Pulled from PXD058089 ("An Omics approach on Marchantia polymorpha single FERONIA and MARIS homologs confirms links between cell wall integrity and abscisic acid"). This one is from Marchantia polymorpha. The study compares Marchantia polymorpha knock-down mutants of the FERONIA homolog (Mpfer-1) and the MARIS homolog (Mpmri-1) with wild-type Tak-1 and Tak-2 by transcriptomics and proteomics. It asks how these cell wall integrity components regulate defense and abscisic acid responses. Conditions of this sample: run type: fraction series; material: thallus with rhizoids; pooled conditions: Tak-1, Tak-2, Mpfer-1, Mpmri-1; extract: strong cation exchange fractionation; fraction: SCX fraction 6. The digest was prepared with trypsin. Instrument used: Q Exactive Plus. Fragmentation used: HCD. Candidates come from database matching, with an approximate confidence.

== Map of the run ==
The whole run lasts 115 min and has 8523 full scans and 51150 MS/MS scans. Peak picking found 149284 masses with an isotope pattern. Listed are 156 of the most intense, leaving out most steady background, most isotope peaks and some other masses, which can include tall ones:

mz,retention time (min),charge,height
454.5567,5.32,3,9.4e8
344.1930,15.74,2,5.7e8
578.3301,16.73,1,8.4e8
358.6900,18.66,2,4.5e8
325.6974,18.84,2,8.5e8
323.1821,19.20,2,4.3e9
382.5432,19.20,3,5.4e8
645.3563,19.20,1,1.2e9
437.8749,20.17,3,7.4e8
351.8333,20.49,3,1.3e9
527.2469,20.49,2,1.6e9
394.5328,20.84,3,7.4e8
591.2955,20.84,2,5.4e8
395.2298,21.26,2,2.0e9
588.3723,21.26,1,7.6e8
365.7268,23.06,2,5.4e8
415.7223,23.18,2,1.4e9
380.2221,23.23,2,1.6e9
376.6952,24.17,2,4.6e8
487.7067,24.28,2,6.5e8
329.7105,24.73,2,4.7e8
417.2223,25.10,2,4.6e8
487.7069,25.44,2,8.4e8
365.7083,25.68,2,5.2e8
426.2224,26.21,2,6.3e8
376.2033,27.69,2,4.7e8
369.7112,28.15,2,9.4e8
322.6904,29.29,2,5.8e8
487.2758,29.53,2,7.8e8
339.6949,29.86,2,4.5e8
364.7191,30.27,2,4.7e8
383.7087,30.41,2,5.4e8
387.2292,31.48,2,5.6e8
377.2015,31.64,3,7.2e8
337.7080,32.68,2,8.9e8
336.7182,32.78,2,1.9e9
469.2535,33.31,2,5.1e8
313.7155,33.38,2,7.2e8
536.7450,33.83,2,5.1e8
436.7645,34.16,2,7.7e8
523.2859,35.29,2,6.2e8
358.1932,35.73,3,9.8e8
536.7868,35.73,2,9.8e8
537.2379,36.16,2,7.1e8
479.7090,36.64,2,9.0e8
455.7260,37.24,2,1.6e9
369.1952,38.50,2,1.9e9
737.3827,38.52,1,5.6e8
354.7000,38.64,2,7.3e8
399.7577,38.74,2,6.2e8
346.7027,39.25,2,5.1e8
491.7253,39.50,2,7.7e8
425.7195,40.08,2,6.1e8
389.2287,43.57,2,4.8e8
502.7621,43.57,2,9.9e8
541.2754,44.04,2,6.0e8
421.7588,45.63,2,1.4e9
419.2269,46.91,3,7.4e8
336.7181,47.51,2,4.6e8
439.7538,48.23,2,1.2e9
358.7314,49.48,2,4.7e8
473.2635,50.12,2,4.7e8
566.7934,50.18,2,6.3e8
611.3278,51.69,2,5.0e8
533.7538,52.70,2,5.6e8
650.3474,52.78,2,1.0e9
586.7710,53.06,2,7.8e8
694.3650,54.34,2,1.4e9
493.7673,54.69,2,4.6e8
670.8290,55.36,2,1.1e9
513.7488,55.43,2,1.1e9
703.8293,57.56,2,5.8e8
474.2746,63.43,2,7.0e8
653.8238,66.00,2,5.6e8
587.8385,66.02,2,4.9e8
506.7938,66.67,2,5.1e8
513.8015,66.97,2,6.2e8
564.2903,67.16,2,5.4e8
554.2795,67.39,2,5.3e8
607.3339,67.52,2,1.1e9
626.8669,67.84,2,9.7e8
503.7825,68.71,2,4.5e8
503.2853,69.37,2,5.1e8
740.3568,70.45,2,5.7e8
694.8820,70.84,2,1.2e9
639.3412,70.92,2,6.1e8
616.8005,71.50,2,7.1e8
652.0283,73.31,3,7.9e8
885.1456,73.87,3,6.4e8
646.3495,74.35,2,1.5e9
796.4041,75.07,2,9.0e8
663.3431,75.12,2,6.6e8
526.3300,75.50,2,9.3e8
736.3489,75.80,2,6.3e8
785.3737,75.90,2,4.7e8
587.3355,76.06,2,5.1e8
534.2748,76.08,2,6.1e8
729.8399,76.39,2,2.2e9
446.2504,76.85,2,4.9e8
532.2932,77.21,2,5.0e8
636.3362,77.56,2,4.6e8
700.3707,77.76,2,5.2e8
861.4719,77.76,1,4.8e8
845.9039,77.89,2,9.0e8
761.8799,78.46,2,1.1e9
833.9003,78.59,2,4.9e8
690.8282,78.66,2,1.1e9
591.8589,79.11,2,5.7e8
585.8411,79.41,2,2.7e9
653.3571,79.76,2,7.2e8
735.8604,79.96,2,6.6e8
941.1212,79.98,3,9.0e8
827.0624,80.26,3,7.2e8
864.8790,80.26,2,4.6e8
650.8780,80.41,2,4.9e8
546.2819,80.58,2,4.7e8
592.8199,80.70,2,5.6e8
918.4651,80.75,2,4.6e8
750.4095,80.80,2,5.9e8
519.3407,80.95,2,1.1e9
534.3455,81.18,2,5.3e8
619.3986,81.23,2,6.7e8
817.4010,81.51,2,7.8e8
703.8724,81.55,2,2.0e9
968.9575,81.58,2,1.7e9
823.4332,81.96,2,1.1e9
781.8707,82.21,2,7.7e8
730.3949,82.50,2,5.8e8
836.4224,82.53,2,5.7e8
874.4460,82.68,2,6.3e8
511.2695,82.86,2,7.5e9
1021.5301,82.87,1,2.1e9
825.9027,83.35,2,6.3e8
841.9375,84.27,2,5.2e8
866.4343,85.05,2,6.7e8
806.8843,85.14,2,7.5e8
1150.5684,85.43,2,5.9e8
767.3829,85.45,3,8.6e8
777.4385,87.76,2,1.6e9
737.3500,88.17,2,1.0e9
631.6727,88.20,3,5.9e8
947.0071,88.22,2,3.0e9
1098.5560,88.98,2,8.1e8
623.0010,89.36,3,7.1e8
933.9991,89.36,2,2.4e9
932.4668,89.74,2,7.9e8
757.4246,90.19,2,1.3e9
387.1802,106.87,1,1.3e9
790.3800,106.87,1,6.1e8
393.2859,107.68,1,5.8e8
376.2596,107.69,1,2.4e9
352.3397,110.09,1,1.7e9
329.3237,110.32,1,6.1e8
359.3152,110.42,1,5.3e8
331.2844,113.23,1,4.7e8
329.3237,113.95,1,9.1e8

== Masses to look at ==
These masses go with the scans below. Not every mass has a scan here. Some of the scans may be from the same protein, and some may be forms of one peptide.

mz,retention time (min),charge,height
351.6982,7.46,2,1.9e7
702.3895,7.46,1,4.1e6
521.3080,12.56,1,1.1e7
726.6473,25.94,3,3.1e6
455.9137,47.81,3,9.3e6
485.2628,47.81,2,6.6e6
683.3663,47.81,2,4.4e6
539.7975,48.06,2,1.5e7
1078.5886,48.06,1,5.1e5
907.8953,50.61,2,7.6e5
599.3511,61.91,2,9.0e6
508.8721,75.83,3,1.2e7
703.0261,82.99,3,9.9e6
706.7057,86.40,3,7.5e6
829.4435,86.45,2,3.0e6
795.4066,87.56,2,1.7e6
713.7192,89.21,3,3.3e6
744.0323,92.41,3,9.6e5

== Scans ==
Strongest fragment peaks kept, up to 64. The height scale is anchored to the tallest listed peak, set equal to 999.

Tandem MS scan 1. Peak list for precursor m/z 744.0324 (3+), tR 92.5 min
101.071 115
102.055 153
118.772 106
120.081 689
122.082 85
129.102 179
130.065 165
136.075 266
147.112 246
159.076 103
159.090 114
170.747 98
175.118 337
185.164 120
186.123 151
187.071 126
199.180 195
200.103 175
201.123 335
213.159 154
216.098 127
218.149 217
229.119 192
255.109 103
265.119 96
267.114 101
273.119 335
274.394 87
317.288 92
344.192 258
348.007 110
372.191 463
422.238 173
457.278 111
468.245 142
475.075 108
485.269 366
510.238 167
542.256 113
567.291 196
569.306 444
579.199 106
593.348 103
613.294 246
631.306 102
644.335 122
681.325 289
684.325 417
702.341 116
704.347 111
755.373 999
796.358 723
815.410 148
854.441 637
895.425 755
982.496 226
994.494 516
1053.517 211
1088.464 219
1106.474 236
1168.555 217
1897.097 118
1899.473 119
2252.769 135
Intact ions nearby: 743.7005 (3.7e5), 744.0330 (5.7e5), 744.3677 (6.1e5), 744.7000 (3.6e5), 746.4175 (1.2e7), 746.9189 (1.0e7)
Peak annotations: 147.112 = y1+ +K; 218.149 = y2+ +A; 422.238 = y4+ +GF; 569.306 = y5+ +F; 684.325 = y6+ +D; 755.373 = y7+ +A; 854.441 = y8+ +V; 982.496 = y9+ +Q; 1053.517 = y10+ +A; 1168.555 = y11+ +D; 159.076 = b2+ +AS; 273.119 = b3+ +N; 372.191 = b4+ +V; 485.269 = b5+ +L; 129.102 = y1-H2O+; 201.123 = y2-NH3+; 255.109 = b3-H2O+; 468.245 = b5-NH3+; 344.192 = a4+; 457.278 = a5+; 185.164 = int. VL-CO; 187.071 = int. DA; 200.103 = int. AQ; 213.159 = int. VL; 229.119 = int. LD; 101.071 = Q immonium; 120.081 = F immonium
Candidate sequences:
  ASNVLLDSNFDAQVADFGFAK with an M+1 precursor	98%
Source protein: Protein kinase domain-containing protein (AXG93_3857s1110, A0A176W4D7)

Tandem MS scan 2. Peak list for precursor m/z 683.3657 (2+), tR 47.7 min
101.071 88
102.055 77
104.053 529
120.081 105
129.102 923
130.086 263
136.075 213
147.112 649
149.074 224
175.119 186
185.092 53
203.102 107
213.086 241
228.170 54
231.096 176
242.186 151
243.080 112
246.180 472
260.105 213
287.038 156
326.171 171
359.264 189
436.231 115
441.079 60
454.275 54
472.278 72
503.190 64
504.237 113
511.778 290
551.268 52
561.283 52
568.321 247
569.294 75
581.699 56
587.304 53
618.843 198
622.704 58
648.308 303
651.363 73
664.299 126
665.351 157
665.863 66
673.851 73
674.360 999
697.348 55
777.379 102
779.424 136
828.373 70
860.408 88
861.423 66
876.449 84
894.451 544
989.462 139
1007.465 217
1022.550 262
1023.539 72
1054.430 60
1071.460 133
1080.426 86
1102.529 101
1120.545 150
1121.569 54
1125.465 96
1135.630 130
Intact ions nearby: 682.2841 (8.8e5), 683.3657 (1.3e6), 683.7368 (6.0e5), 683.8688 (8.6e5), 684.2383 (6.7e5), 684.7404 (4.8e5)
Peak annotations: 147.112 = y1+ +K; 246.180 = y2+ +V; 359.264 = y3+ +I; 651.363 = y5+ +YE; 779.424 = y6+ +Q; 894.451 = y7+ +D; 1022.550 = y8+ +K; 511.778 = y8++; 1135.630 = y9+ +L; 568.321 = y9++; 618.843 = y10++ +T; 231.096 = b2+ +ET; 472.278 = b4+ +LK; 587.304 = b5+ +D; 1007.465 = b8+ +QYE; 504.237 = b8++; 1120.545 = b9+ +I; 129.102 = y1-H2O+; 130.086 = y1-NH3+; 228.170 = y2-H2O+; 876.449 = y7-H2O+; 213.086 = b2-H2O+; 326.171 = b3-H2O+; 569.294 = b5-H2O+; 697.348 = b6-H2O+; 860.408 = b7-H2O+; 989.462 = b8-H2O+; 1102.529 = b9-H2O+; 102.055 = a1+; 203.102 = a2+; 674.360 = p-H2O++; 242.186 = int. LK; 101.071 = Q immonium; 136.075 = Y immonium
Candidate sequences:
  ETLKDQYEIVK	99%
Source protein: Legumain prodomain domain-containing protein (Mp_1g01450, A0AAF6AKD1)

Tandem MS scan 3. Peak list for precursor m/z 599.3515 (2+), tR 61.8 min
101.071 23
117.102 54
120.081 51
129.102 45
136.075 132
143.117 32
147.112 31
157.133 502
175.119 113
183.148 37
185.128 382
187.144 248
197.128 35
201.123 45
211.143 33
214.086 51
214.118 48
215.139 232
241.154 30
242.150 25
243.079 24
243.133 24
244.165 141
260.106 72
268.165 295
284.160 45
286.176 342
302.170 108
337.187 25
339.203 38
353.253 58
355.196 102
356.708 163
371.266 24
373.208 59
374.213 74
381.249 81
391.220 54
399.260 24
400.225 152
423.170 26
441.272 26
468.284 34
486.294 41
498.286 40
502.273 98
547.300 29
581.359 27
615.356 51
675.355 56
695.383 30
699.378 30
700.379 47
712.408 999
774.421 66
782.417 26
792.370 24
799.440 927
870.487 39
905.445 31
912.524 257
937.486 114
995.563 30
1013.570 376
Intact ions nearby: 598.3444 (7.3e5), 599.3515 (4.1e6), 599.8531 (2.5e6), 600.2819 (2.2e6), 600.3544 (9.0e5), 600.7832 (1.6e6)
Peak annotations: 175.119 = y1+ +R; 374.213 = y3+ +AQ; 502.273 = y4+ +Q; 615.356 = y5+ +I; 712.408 = y6+ +P; 356.708 = y6++; 799.440 = y7+ +S; 400.225 = y7++; 912.524 = y8+ +L; 1013.570 = y9+ +T; 185.128 = b2+ +AI; 286.176 = b3+ +T; 399.260 = b4+ +L; 486.294 = b5+ +S; 695.383 = y6-NH3+; 782.417 = y7-NH3+; 391.220 = y7-H2O++; 995.563 = y9-H2O+; 498.286 = y9-H2O++; 268.165 = b3-H2O+; 381.249 = b4-H2O+; 468.284 = b5-H2O+; 157.133 = a2+; 371.266 = a4+; 183.148 = int. PI-CO; 187.144 = int. IT-CO; 197.128 = int. IT-H2O; 201.123 = int. LS; 211.143 = int. PI; 215.139 = int. IT; 242.150 = int. IQ; 284.160 = int. TLS-H2O; 302.170 = int. TLS; 339.203 = int. PIQ; 101.071 = Q immonium
Candidate sequences:
  AITLSPIQAQR	99%
Source protein: Methyltransferase type 11 domain-containing protein (AXG93_4751s1020, A0A176VE36)

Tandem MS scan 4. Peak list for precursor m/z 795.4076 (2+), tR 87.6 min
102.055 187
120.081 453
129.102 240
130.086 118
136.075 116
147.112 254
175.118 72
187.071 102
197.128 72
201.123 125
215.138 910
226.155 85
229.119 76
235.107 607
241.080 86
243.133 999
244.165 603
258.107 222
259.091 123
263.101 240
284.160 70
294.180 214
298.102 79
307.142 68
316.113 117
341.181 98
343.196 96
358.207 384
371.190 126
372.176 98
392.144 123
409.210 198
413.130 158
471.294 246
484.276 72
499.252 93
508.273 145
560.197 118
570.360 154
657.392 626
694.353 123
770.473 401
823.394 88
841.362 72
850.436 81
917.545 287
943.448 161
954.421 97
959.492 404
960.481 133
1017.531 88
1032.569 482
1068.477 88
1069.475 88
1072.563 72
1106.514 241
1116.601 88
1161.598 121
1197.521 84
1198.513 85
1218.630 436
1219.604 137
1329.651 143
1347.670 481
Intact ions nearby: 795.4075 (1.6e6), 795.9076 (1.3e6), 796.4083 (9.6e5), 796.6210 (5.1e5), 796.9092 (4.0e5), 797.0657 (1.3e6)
Peak annotations: 147.112 = y1+ +K; 244.165 = y2+ +P; 358.207 = y3+ +N; 471.294 = y4+ +L; 570.360 = y5+ +V; 657.392 = y6+ +S; 770.473 = y7+ +L; 917.545 = y8+ +F; 1032.569 = y9+ +D; 1161.598 = y10+ +E; 1218.630 = y11+ +G; 1347.670 = y12+ +E; 243.133 = b2+ +LE; 372.176 = b3+ +E; 129.102 = y1-H2O+; 130.086 = y1-NH3+; 226.155 = y2-H2O+; 341.181 = y3-NH3+; 508.273 = y9-NH3++; 1329.651 = y12-H2O+; 215.138 = a2+; 187.071 = int. EG; 201.123 = int. LS; 235.107 = int. DF-CO; 241.080 = int. EE-H2O; 259.091 = int. EE; 263.101 = int. DF; 298.102 = int. EEG-H2O; 316.113 = int. EEG; 392.144 = int. EDF; 102.055 = E immonium; 120.081 = F immonium
Candidate sequences:
  LEEGEDFLSVLNPK	99%
Source protein: glutamate--tRNA ligase (AXG93_3217s1490, A0A176VXX8)

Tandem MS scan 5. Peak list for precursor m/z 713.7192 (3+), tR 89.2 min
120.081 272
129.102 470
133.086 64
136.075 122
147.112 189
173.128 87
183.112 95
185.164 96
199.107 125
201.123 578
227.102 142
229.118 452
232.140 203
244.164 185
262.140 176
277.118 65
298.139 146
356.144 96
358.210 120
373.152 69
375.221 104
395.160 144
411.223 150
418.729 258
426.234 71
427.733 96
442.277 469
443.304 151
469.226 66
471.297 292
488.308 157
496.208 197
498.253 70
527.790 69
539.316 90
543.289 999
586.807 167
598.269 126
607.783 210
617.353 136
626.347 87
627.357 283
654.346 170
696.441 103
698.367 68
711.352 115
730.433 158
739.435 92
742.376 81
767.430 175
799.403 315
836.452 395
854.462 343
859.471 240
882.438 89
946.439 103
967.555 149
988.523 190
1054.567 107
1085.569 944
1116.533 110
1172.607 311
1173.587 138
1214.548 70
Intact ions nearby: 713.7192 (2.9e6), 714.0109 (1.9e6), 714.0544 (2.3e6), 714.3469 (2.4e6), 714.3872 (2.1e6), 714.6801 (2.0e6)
Peak annotations: 147.112 = y1+ +K; 262.140 = y2+ +D; 375.221 = y3+ +L; 488.308 = y4+ +L; 617.353 = y5+ +E; 730.433 = y6+ +L; 859.471 = y7+ +E; 988.523 = y8+ +E; 1085.569 = y9+ +P; 543.289 = y9++; 1172.607 = y10+ +S; 586.807 = y10++; 229.118 = b2+ +DL; 654.346 = b6+; 767.430 = b7+ +L; 854.462 = b8+ +S; 427.733 = b8++; 967.555 = b9+ +L; 1054.567 = b10+ +S; 527.790 = b10++; 129.102 = y1-H2O+; 799.403 = y14-NH3++; 836.452 = b8-H2O+; 418.729 = b8-H2O++; 201.123 = a2+; 626.347 = a6+; 739.435 = a7+; 199.107 = int. PE-CO; 227.102 = int. PE; 298.139 = int. PAE; 356.144 = int. PEE; 411.223 = int. PAEL; 426.234 = int. KPAE; 469.226 = int. PEEL; 498.253 = int. PAELS; 598.269 = int. PEELE; 711.352 = int. PEELEL
Candidate sequences:
  DLKPAELSLSPEELELLDK	99%
Source protein: Methyltransferase type 11 domain-containing protein (AXG93_4751s1020, A0A176VE36)

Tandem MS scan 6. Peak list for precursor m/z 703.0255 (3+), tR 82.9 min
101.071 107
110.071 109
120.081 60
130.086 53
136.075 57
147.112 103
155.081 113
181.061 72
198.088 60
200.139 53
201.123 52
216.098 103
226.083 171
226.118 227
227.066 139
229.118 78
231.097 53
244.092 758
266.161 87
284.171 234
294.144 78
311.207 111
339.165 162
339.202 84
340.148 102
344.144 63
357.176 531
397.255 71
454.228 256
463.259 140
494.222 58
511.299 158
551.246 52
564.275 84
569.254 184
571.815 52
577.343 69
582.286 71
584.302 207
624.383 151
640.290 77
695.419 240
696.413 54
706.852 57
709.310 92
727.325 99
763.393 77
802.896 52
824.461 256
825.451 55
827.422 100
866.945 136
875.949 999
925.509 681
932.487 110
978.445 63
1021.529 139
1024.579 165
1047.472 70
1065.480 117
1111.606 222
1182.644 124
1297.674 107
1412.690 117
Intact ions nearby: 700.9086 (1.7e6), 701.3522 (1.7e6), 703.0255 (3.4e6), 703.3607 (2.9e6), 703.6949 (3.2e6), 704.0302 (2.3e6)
Peak annotations: 147.112 = y1+ +K; 284.171 = y2+ +H; 397.255 = y3+ +L; 511.299 = y4+ +N; 624.383 = y5+ +L; 695.419 = y6+ +A; 824.461 = y7+ +E; 925.509 = y8+ +T; 463.259 = y8++; 1024.579 = y9+ +V; 1111.606 = y10+ +S; 1182.644 = y11+ +A; 1297.674 = y12+ +D; 1412.690 = y13+ +D; 706.852 = y13++; 763.393 = y14++ +L; 827.422 = y16++ +GA; 875.949 = y17++ +P; 584.302 = y17+++; 932.487 = y18++ +L; 244.092 = b2+ +QD; 357.176 = b3+ +L; 454.228 = b4+ +P; 582.286 = b6+ +GA; 130.086 = y1-NH3+; 266.161 = y2-H2O+; 866.945 = y17-H2O++; 226.083 = b2-H2O+; 227.066 = b2-NH3+; 339.165 = b3-H2O+; 340.148 = b3-NH3+; 494.222 = b5-NH3+; 564.275 = b6-H2O+; 978.445 = b10-H2O+; 1065.480 = b11-H2O+; 101.071 = a1+; 216.098 = a2+; 155.081 = int. PG; 201.123 = int. VT; 226.118 = int. PGA; 229.118 = int. DL; 231.097 = int. TE; 339.202 = int. LPGA; 344.144 = int. LDD; 569.254 = int. PGALDD; 110.071 = H immonium
Candidate sequences:
  QDLPGALDDASVTEALNLHK	99%
Source protein: Uncharacterized protein (AXG93_3017s1060, A0A176WJH8)

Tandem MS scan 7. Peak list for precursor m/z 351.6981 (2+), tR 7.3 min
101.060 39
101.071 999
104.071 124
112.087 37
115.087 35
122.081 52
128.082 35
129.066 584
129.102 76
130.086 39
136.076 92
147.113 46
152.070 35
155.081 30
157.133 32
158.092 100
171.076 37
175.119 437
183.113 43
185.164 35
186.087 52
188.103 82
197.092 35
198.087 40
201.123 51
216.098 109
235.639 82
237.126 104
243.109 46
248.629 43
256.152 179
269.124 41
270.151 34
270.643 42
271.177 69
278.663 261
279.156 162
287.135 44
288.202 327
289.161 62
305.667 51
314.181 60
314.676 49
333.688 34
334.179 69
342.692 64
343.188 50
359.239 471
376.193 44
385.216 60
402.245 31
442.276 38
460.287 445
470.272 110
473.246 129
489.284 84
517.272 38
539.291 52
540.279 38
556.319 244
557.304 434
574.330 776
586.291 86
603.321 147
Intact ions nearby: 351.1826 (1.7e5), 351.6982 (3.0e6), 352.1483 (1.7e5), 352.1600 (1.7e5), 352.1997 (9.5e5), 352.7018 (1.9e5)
Peak annotations: 175.119 = y1+ +R; 288.202 = y2+ +L; 359.239 = y3+ +A; 460.287 = y4+ +T; 574.330 = y5+ +N; 129.066 = b2+ +GA; 243.109 = b3+ +N; 158.092 = y1-NH3+; 271.177 = y2-NH3+; 442.276 = y4-H2O+; 556.319 = y5-H2O+; 557.304 = y5-NH3+; 278.663 = y5-H2O++; 279.156 = y5-NH3++; 314.181 = y6-H2O++; 314.676 = y6-NH3++; 101.071 = a2+; 342.692 = p-H2O++; 343.188 = p-NH3++; 186.087 = int. AN; 188.103 = int. NT-CO; 198.087 = int. NT-H2O; 216.098 = int. NT; 269.124 = int. ANT-H2O; 287.135 = int. ANT; 112.087 = R-NH3 immonium
Candidate sequences:
  GANTALR	98%
Source protein: glutamate--tRNA ligase (AXG93_3217s1490, A0A176VXX8)

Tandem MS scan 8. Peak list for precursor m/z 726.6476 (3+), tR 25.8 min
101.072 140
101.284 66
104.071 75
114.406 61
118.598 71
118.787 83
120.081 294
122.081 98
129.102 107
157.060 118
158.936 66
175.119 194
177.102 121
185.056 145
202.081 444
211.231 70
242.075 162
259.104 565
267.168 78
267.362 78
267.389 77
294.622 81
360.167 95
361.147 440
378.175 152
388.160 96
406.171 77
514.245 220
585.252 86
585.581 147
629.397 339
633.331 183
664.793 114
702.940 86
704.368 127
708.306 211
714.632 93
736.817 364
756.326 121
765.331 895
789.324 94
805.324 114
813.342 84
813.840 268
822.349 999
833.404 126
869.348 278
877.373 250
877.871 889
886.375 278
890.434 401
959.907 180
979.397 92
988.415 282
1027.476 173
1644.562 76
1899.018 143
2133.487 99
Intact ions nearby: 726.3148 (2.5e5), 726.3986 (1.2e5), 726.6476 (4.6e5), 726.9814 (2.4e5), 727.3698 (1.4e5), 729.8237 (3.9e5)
Peak annotations: 175.119 = y1+ +R; 633.331 = y6+; 704.368 = y7+ +A; 833.404 = y8+ +E; 890.434 = y9+ +G; 1027.476 = y10+ +H; 514.245 = y10++; 664.793 = y13++ +GED; 708.306 = y14++ +S; 736.817 = y15++ +G; 765.331 = y16++ +G; 822.349 = y17++ +N; 886.375 = y18++ +Q; 959.907 = y19++ +F; 988.415 = y20++ +G; 202.081 = b2+ +SN; 259.104 = b3+ +G; 406.171 = b4+ +F; 756.326 = y16-H2O++; 813.342 = y17-H2O++; 813.840 = y17-NH3++; 877.373 = y18-H2O++; 877.871 = y18-NH3++; 185.056 = b2-NH3+; 242.075 = b3-NH3+; 388.160 = b4-H2O+; 378.175 = a4+; 101.072 = Q immonium; 120.081 = F immonium
Candidate sequences:
  SNGFQNGGSGEDHGEASQAATR with an M+1 precursor	99%
Source protein: RING-type E3 ubiquitin transferase (AXG93_2294s1180, A0A176WGY8)

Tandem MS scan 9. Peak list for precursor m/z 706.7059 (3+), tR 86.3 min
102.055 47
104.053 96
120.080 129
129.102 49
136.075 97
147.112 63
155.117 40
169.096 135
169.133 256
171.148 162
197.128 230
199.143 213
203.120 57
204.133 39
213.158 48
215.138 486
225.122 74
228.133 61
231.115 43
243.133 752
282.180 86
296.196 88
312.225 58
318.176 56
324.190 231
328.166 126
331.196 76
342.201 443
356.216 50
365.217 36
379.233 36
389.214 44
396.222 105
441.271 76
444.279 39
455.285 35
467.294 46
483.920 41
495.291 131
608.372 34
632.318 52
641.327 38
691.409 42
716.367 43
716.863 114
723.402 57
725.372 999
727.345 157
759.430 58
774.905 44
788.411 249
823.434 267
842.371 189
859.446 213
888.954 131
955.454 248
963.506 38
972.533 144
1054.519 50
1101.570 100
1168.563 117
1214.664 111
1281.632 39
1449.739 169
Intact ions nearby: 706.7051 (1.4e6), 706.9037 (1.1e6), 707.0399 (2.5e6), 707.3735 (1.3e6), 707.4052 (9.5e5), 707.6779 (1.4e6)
Peak annotations: nothing assigned
Candidate sequences: not identified

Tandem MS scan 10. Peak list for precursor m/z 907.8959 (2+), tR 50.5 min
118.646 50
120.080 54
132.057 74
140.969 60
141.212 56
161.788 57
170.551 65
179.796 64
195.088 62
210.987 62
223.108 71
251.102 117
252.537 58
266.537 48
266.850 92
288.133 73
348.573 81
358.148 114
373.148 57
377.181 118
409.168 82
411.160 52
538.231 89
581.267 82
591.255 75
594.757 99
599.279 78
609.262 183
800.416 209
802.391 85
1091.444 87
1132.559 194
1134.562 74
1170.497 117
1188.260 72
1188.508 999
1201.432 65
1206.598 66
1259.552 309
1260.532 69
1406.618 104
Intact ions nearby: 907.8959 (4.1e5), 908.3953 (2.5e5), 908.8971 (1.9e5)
Peak annotations: 1091.444 = y11+; 1188.508 = y12+ +P; 594.757 = y12++; 1259.552 = y13+ +A; 1406.618 = y14+ +F; 251.102 = b2+ +SY; 409.168 = b4+ +GT; 1170.497 = y12-H2O+; 538.231 = b5-H2O+; 609.262 = b6-H2O+; 223.108 = a2+; 377.181 = int. GTFA; 120.080 = F immonium
Candidate sequences:
  SYGTFAPSSSGESSHSQV	90%
Source protein: Uncharacterized protein (Mp_4g04710, A0AAF6B6E4)

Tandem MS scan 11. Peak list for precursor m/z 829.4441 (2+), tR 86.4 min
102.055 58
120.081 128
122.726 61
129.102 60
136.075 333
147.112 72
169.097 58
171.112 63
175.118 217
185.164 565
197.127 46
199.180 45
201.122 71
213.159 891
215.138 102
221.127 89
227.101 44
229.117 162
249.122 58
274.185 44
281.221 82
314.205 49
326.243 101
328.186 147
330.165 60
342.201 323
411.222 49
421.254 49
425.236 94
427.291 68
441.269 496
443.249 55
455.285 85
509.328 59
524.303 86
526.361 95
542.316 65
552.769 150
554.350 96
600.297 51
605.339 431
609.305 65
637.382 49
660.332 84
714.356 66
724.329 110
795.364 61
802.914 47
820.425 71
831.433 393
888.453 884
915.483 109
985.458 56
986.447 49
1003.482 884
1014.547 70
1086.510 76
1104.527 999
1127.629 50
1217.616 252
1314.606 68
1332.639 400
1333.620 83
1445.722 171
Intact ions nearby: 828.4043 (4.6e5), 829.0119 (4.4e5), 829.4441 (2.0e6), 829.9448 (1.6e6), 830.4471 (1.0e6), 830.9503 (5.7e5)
Peak annotations: 175.118 = y1+ +R; 274.185 = y2+ +V; 421.254 = y3+ +F; 605.339 = y5+ +PS; 831.433 = y7+ +PE; 888.453 = y8+ +G; 1003.482 = y9+ +N(deam); 1104.527 = y10+ +T; 552.769 = y10++; 1217.616 = y11+ +L; 609.305 = y11++; 1332.639 = y12+ +D; 1445.722 = y13+ +L; 213.159 = b2+ +VL; 326.243 = b3+ +L; 441.269 = b4+ +D; 554.350 = b5+ +L; 986.447 = y9-NH3+; 1086.510 = y10-H2O+; 714.356 = y13-H2O++; 185.164 = a2+; 526.361 = a5+; 197.127 = int. LT-H2O; 201.122 = int. LD-CO; 215.138 = int. LT; 227.101 = int. PE; 229.117 = int. LD; 330.165 = int. DLT; 342.201 = int. LLD; 443.249 = int. LDLT; 455.285 = int. LLDL; 102.055 = E immonium; 120.081 = F immonium
Candidate sequences:
  VLLDLTN(deam)GPEPSFVR	99%
Source protein: glutamate--tRNA ligase (AXG93_3217s1490, A0A176VXX8)

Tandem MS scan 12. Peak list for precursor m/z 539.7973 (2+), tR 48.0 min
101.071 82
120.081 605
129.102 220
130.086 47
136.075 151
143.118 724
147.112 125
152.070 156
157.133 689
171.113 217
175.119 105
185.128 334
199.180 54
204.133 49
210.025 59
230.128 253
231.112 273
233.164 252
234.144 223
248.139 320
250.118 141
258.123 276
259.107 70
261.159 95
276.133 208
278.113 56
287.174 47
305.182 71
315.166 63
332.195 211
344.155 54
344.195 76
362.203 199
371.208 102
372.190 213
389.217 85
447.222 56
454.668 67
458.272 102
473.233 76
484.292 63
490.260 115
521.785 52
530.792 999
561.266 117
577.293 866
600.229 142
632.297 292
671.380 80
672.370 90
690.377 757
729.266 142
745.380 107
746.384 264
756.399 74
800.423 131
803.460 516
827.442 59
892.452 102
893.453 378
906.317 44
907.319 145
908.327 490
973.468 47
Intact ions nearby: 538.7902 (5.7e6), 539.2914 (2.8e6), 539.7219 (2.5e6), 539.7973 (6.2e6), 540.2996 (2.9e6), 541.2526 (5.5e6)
Peak annotations: 147.112 = y1+ +K; 234.144 = y2+ +S; 305.182 = y3+ +A; 362.203 = y4+ +G; 490.260 = y5+ +Q; 577.293 = y6+ +S; 690.377 = y7+ +L; 803.460 = y8+ +I; 276.133 = b2+ +QF; 389.217 = b3+ +I; 129.102 = y1-H2O+; 130.086 = y1-NH3+; 344.195 = y4-H2O+; 473.233 = y5-NH3+; 672.370 = y7-H2O+; 258.123 = b2-H2O+; 259.107 = b2-NH3+; 371.208 = b3-H2O+; 372.190 = b3-NH3+; 484.292 = b4-H2O+; 756.399 = b7-H2O+; 827.442 = b8-H2O+; 101.071 = a1+; 248.139 = a2+; 530.792 = p-H2O++; 233.164 = int. FI-CO; 261.159 = int. FI; 344.155 = int. SQGA; 120.081 = F immonium
Candidate sequences:
  QFILSQGASK	99%
Source protein: glutamate--tRNA ligase (AXG93_3217s1490, A0A176VXX8)

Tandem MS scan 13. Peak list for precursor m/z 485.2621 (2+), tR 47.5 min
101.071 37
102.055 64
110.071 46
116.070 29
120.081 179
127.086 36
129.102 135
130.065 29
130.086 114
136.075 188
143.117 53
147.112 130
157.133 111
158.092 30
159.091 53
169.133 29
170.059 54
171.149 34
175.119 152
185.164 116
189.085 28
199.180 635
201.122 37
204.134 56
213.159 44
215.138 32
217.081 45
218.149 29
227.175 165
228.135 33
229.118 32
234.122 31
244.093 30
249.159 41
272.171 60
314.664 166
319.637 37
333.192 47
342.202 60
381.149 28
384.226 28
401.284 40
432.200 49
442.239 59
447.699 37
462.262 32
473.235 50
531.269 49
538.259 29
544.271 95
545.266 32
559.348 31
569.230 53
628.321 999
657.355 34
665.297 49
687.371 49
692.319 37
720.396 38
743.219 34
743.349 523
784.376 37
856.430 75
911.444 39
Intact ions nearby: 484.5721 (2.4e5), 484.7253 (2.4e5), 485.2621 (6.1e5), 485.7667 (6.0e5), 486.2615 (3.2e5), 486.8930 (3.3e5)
Peak annotations: 175.119 = y1+ +R; 272.171 = y2+ +P; 432.200 = y3+ +C(cam); 531.269 = y4+ +V; 628.321 = y5+ +P; 314.664 = y5++; 743.349 = y6+ +D; 856.430 = y7+ +I; 227.175 = b2+ +II; 342.202 = b3+ +D; 158.092 = y1-NH3+; 199.180 = a2+; 201.122 = int. ID-CO; 229.118 = int. ID
Candidate sequences:
  IIDPVC(cam)PR	99%
Source protein: glutamate--tRNA ligase (AXG93_3217s1490, A0A176VXX8)

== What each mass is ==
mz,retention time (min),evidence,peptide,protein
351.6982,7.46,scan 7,GANTALR,glutamate--tRNA ligase (A0A176VXX8)
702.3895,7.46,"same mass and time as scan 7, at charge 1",GANTALR,glutamate--tRNA ligase (A0A176VXX8)
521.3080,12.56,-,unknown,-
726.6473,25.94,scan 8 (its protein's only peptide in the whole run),SNGFQNGGSGEDHGEASQAATR with an M+1 precursor,RING-type E3 ubiquitin transferase (A0A176WGY8) (rests on one peptide)
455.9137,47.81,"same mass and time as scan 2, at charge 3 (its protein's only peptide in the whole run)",ETLKDQYEIVK,Legumain prodomain domain-containing protein (A0AAF6AKD1) (rests on one peptide)
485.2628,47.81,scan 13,IIDPVC(cam)PR,glutamate--tRNA ligase (A0A176VXX8)
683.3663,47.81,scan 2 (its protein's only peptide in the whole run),ETLKDQYEIVK,Legumain prodomain domain-containing protein (A0AAF6AKD1) (rests on one peptide)
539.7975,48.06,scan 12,QFILSQGASK,glutamate--tRNA ligase (A0A176VXX8)
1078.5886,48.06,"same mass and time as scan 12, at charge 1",QFILSQGASK,glutamate--tRNA ligase (A0A176VXX8)
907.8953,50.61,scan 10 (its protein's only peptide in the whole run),SYGTFAPSSSGESSHSQV,Uncharacterized protein (A0AAF6B6E4) (rests on one peptide)
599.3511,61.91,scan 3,AITLSPIQAQR,Methyltransferase type 11 domain-containing protein (A0A176VE36)
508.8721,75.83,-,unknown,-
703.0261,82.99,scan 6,QDLPGALDDASVTEALNLHK,Uncharacterized protein (A0A176WJH8)
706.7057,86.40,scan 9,unknown,-
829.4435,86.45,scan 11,VLLDLTN(deam)GPEPSFVR,glutamate--tRNA ligase (A0A176VXX8)
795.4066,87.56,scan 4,LEEGEDFLSVLNPK,glutamate--tRNA ligase (A0A176VXX8)
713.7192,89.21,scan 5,DLKPAELSLSPEELELLDK,Methyltransferase type 11 domain-containing protein (A0A176VE36)
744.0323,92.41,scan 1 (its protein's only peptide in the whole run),ASNVLLDSNFDAQVADFGFAK with an M+1 precursor,Protein kinase domain-containing protein (A0A176W4D7) (rests on one peptide)

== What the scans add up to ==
- Scans 3 and 5: 2 peptides of Methyltransferase type 11 domain-containing protein (AXG93_4751s1020, A0A176VE36). These scans cover residues 153-163 and 251-269 of its 363 residues.
- Scans 4, 7, 11, 12 and 13: 5 peptides of glutamate--tRNA ligase (AXG93_3217s1490, A0A176VXX8). These scans cover residues 51-57, 489-498, 515-522, 532-546 and 651-664 of its 727 residues.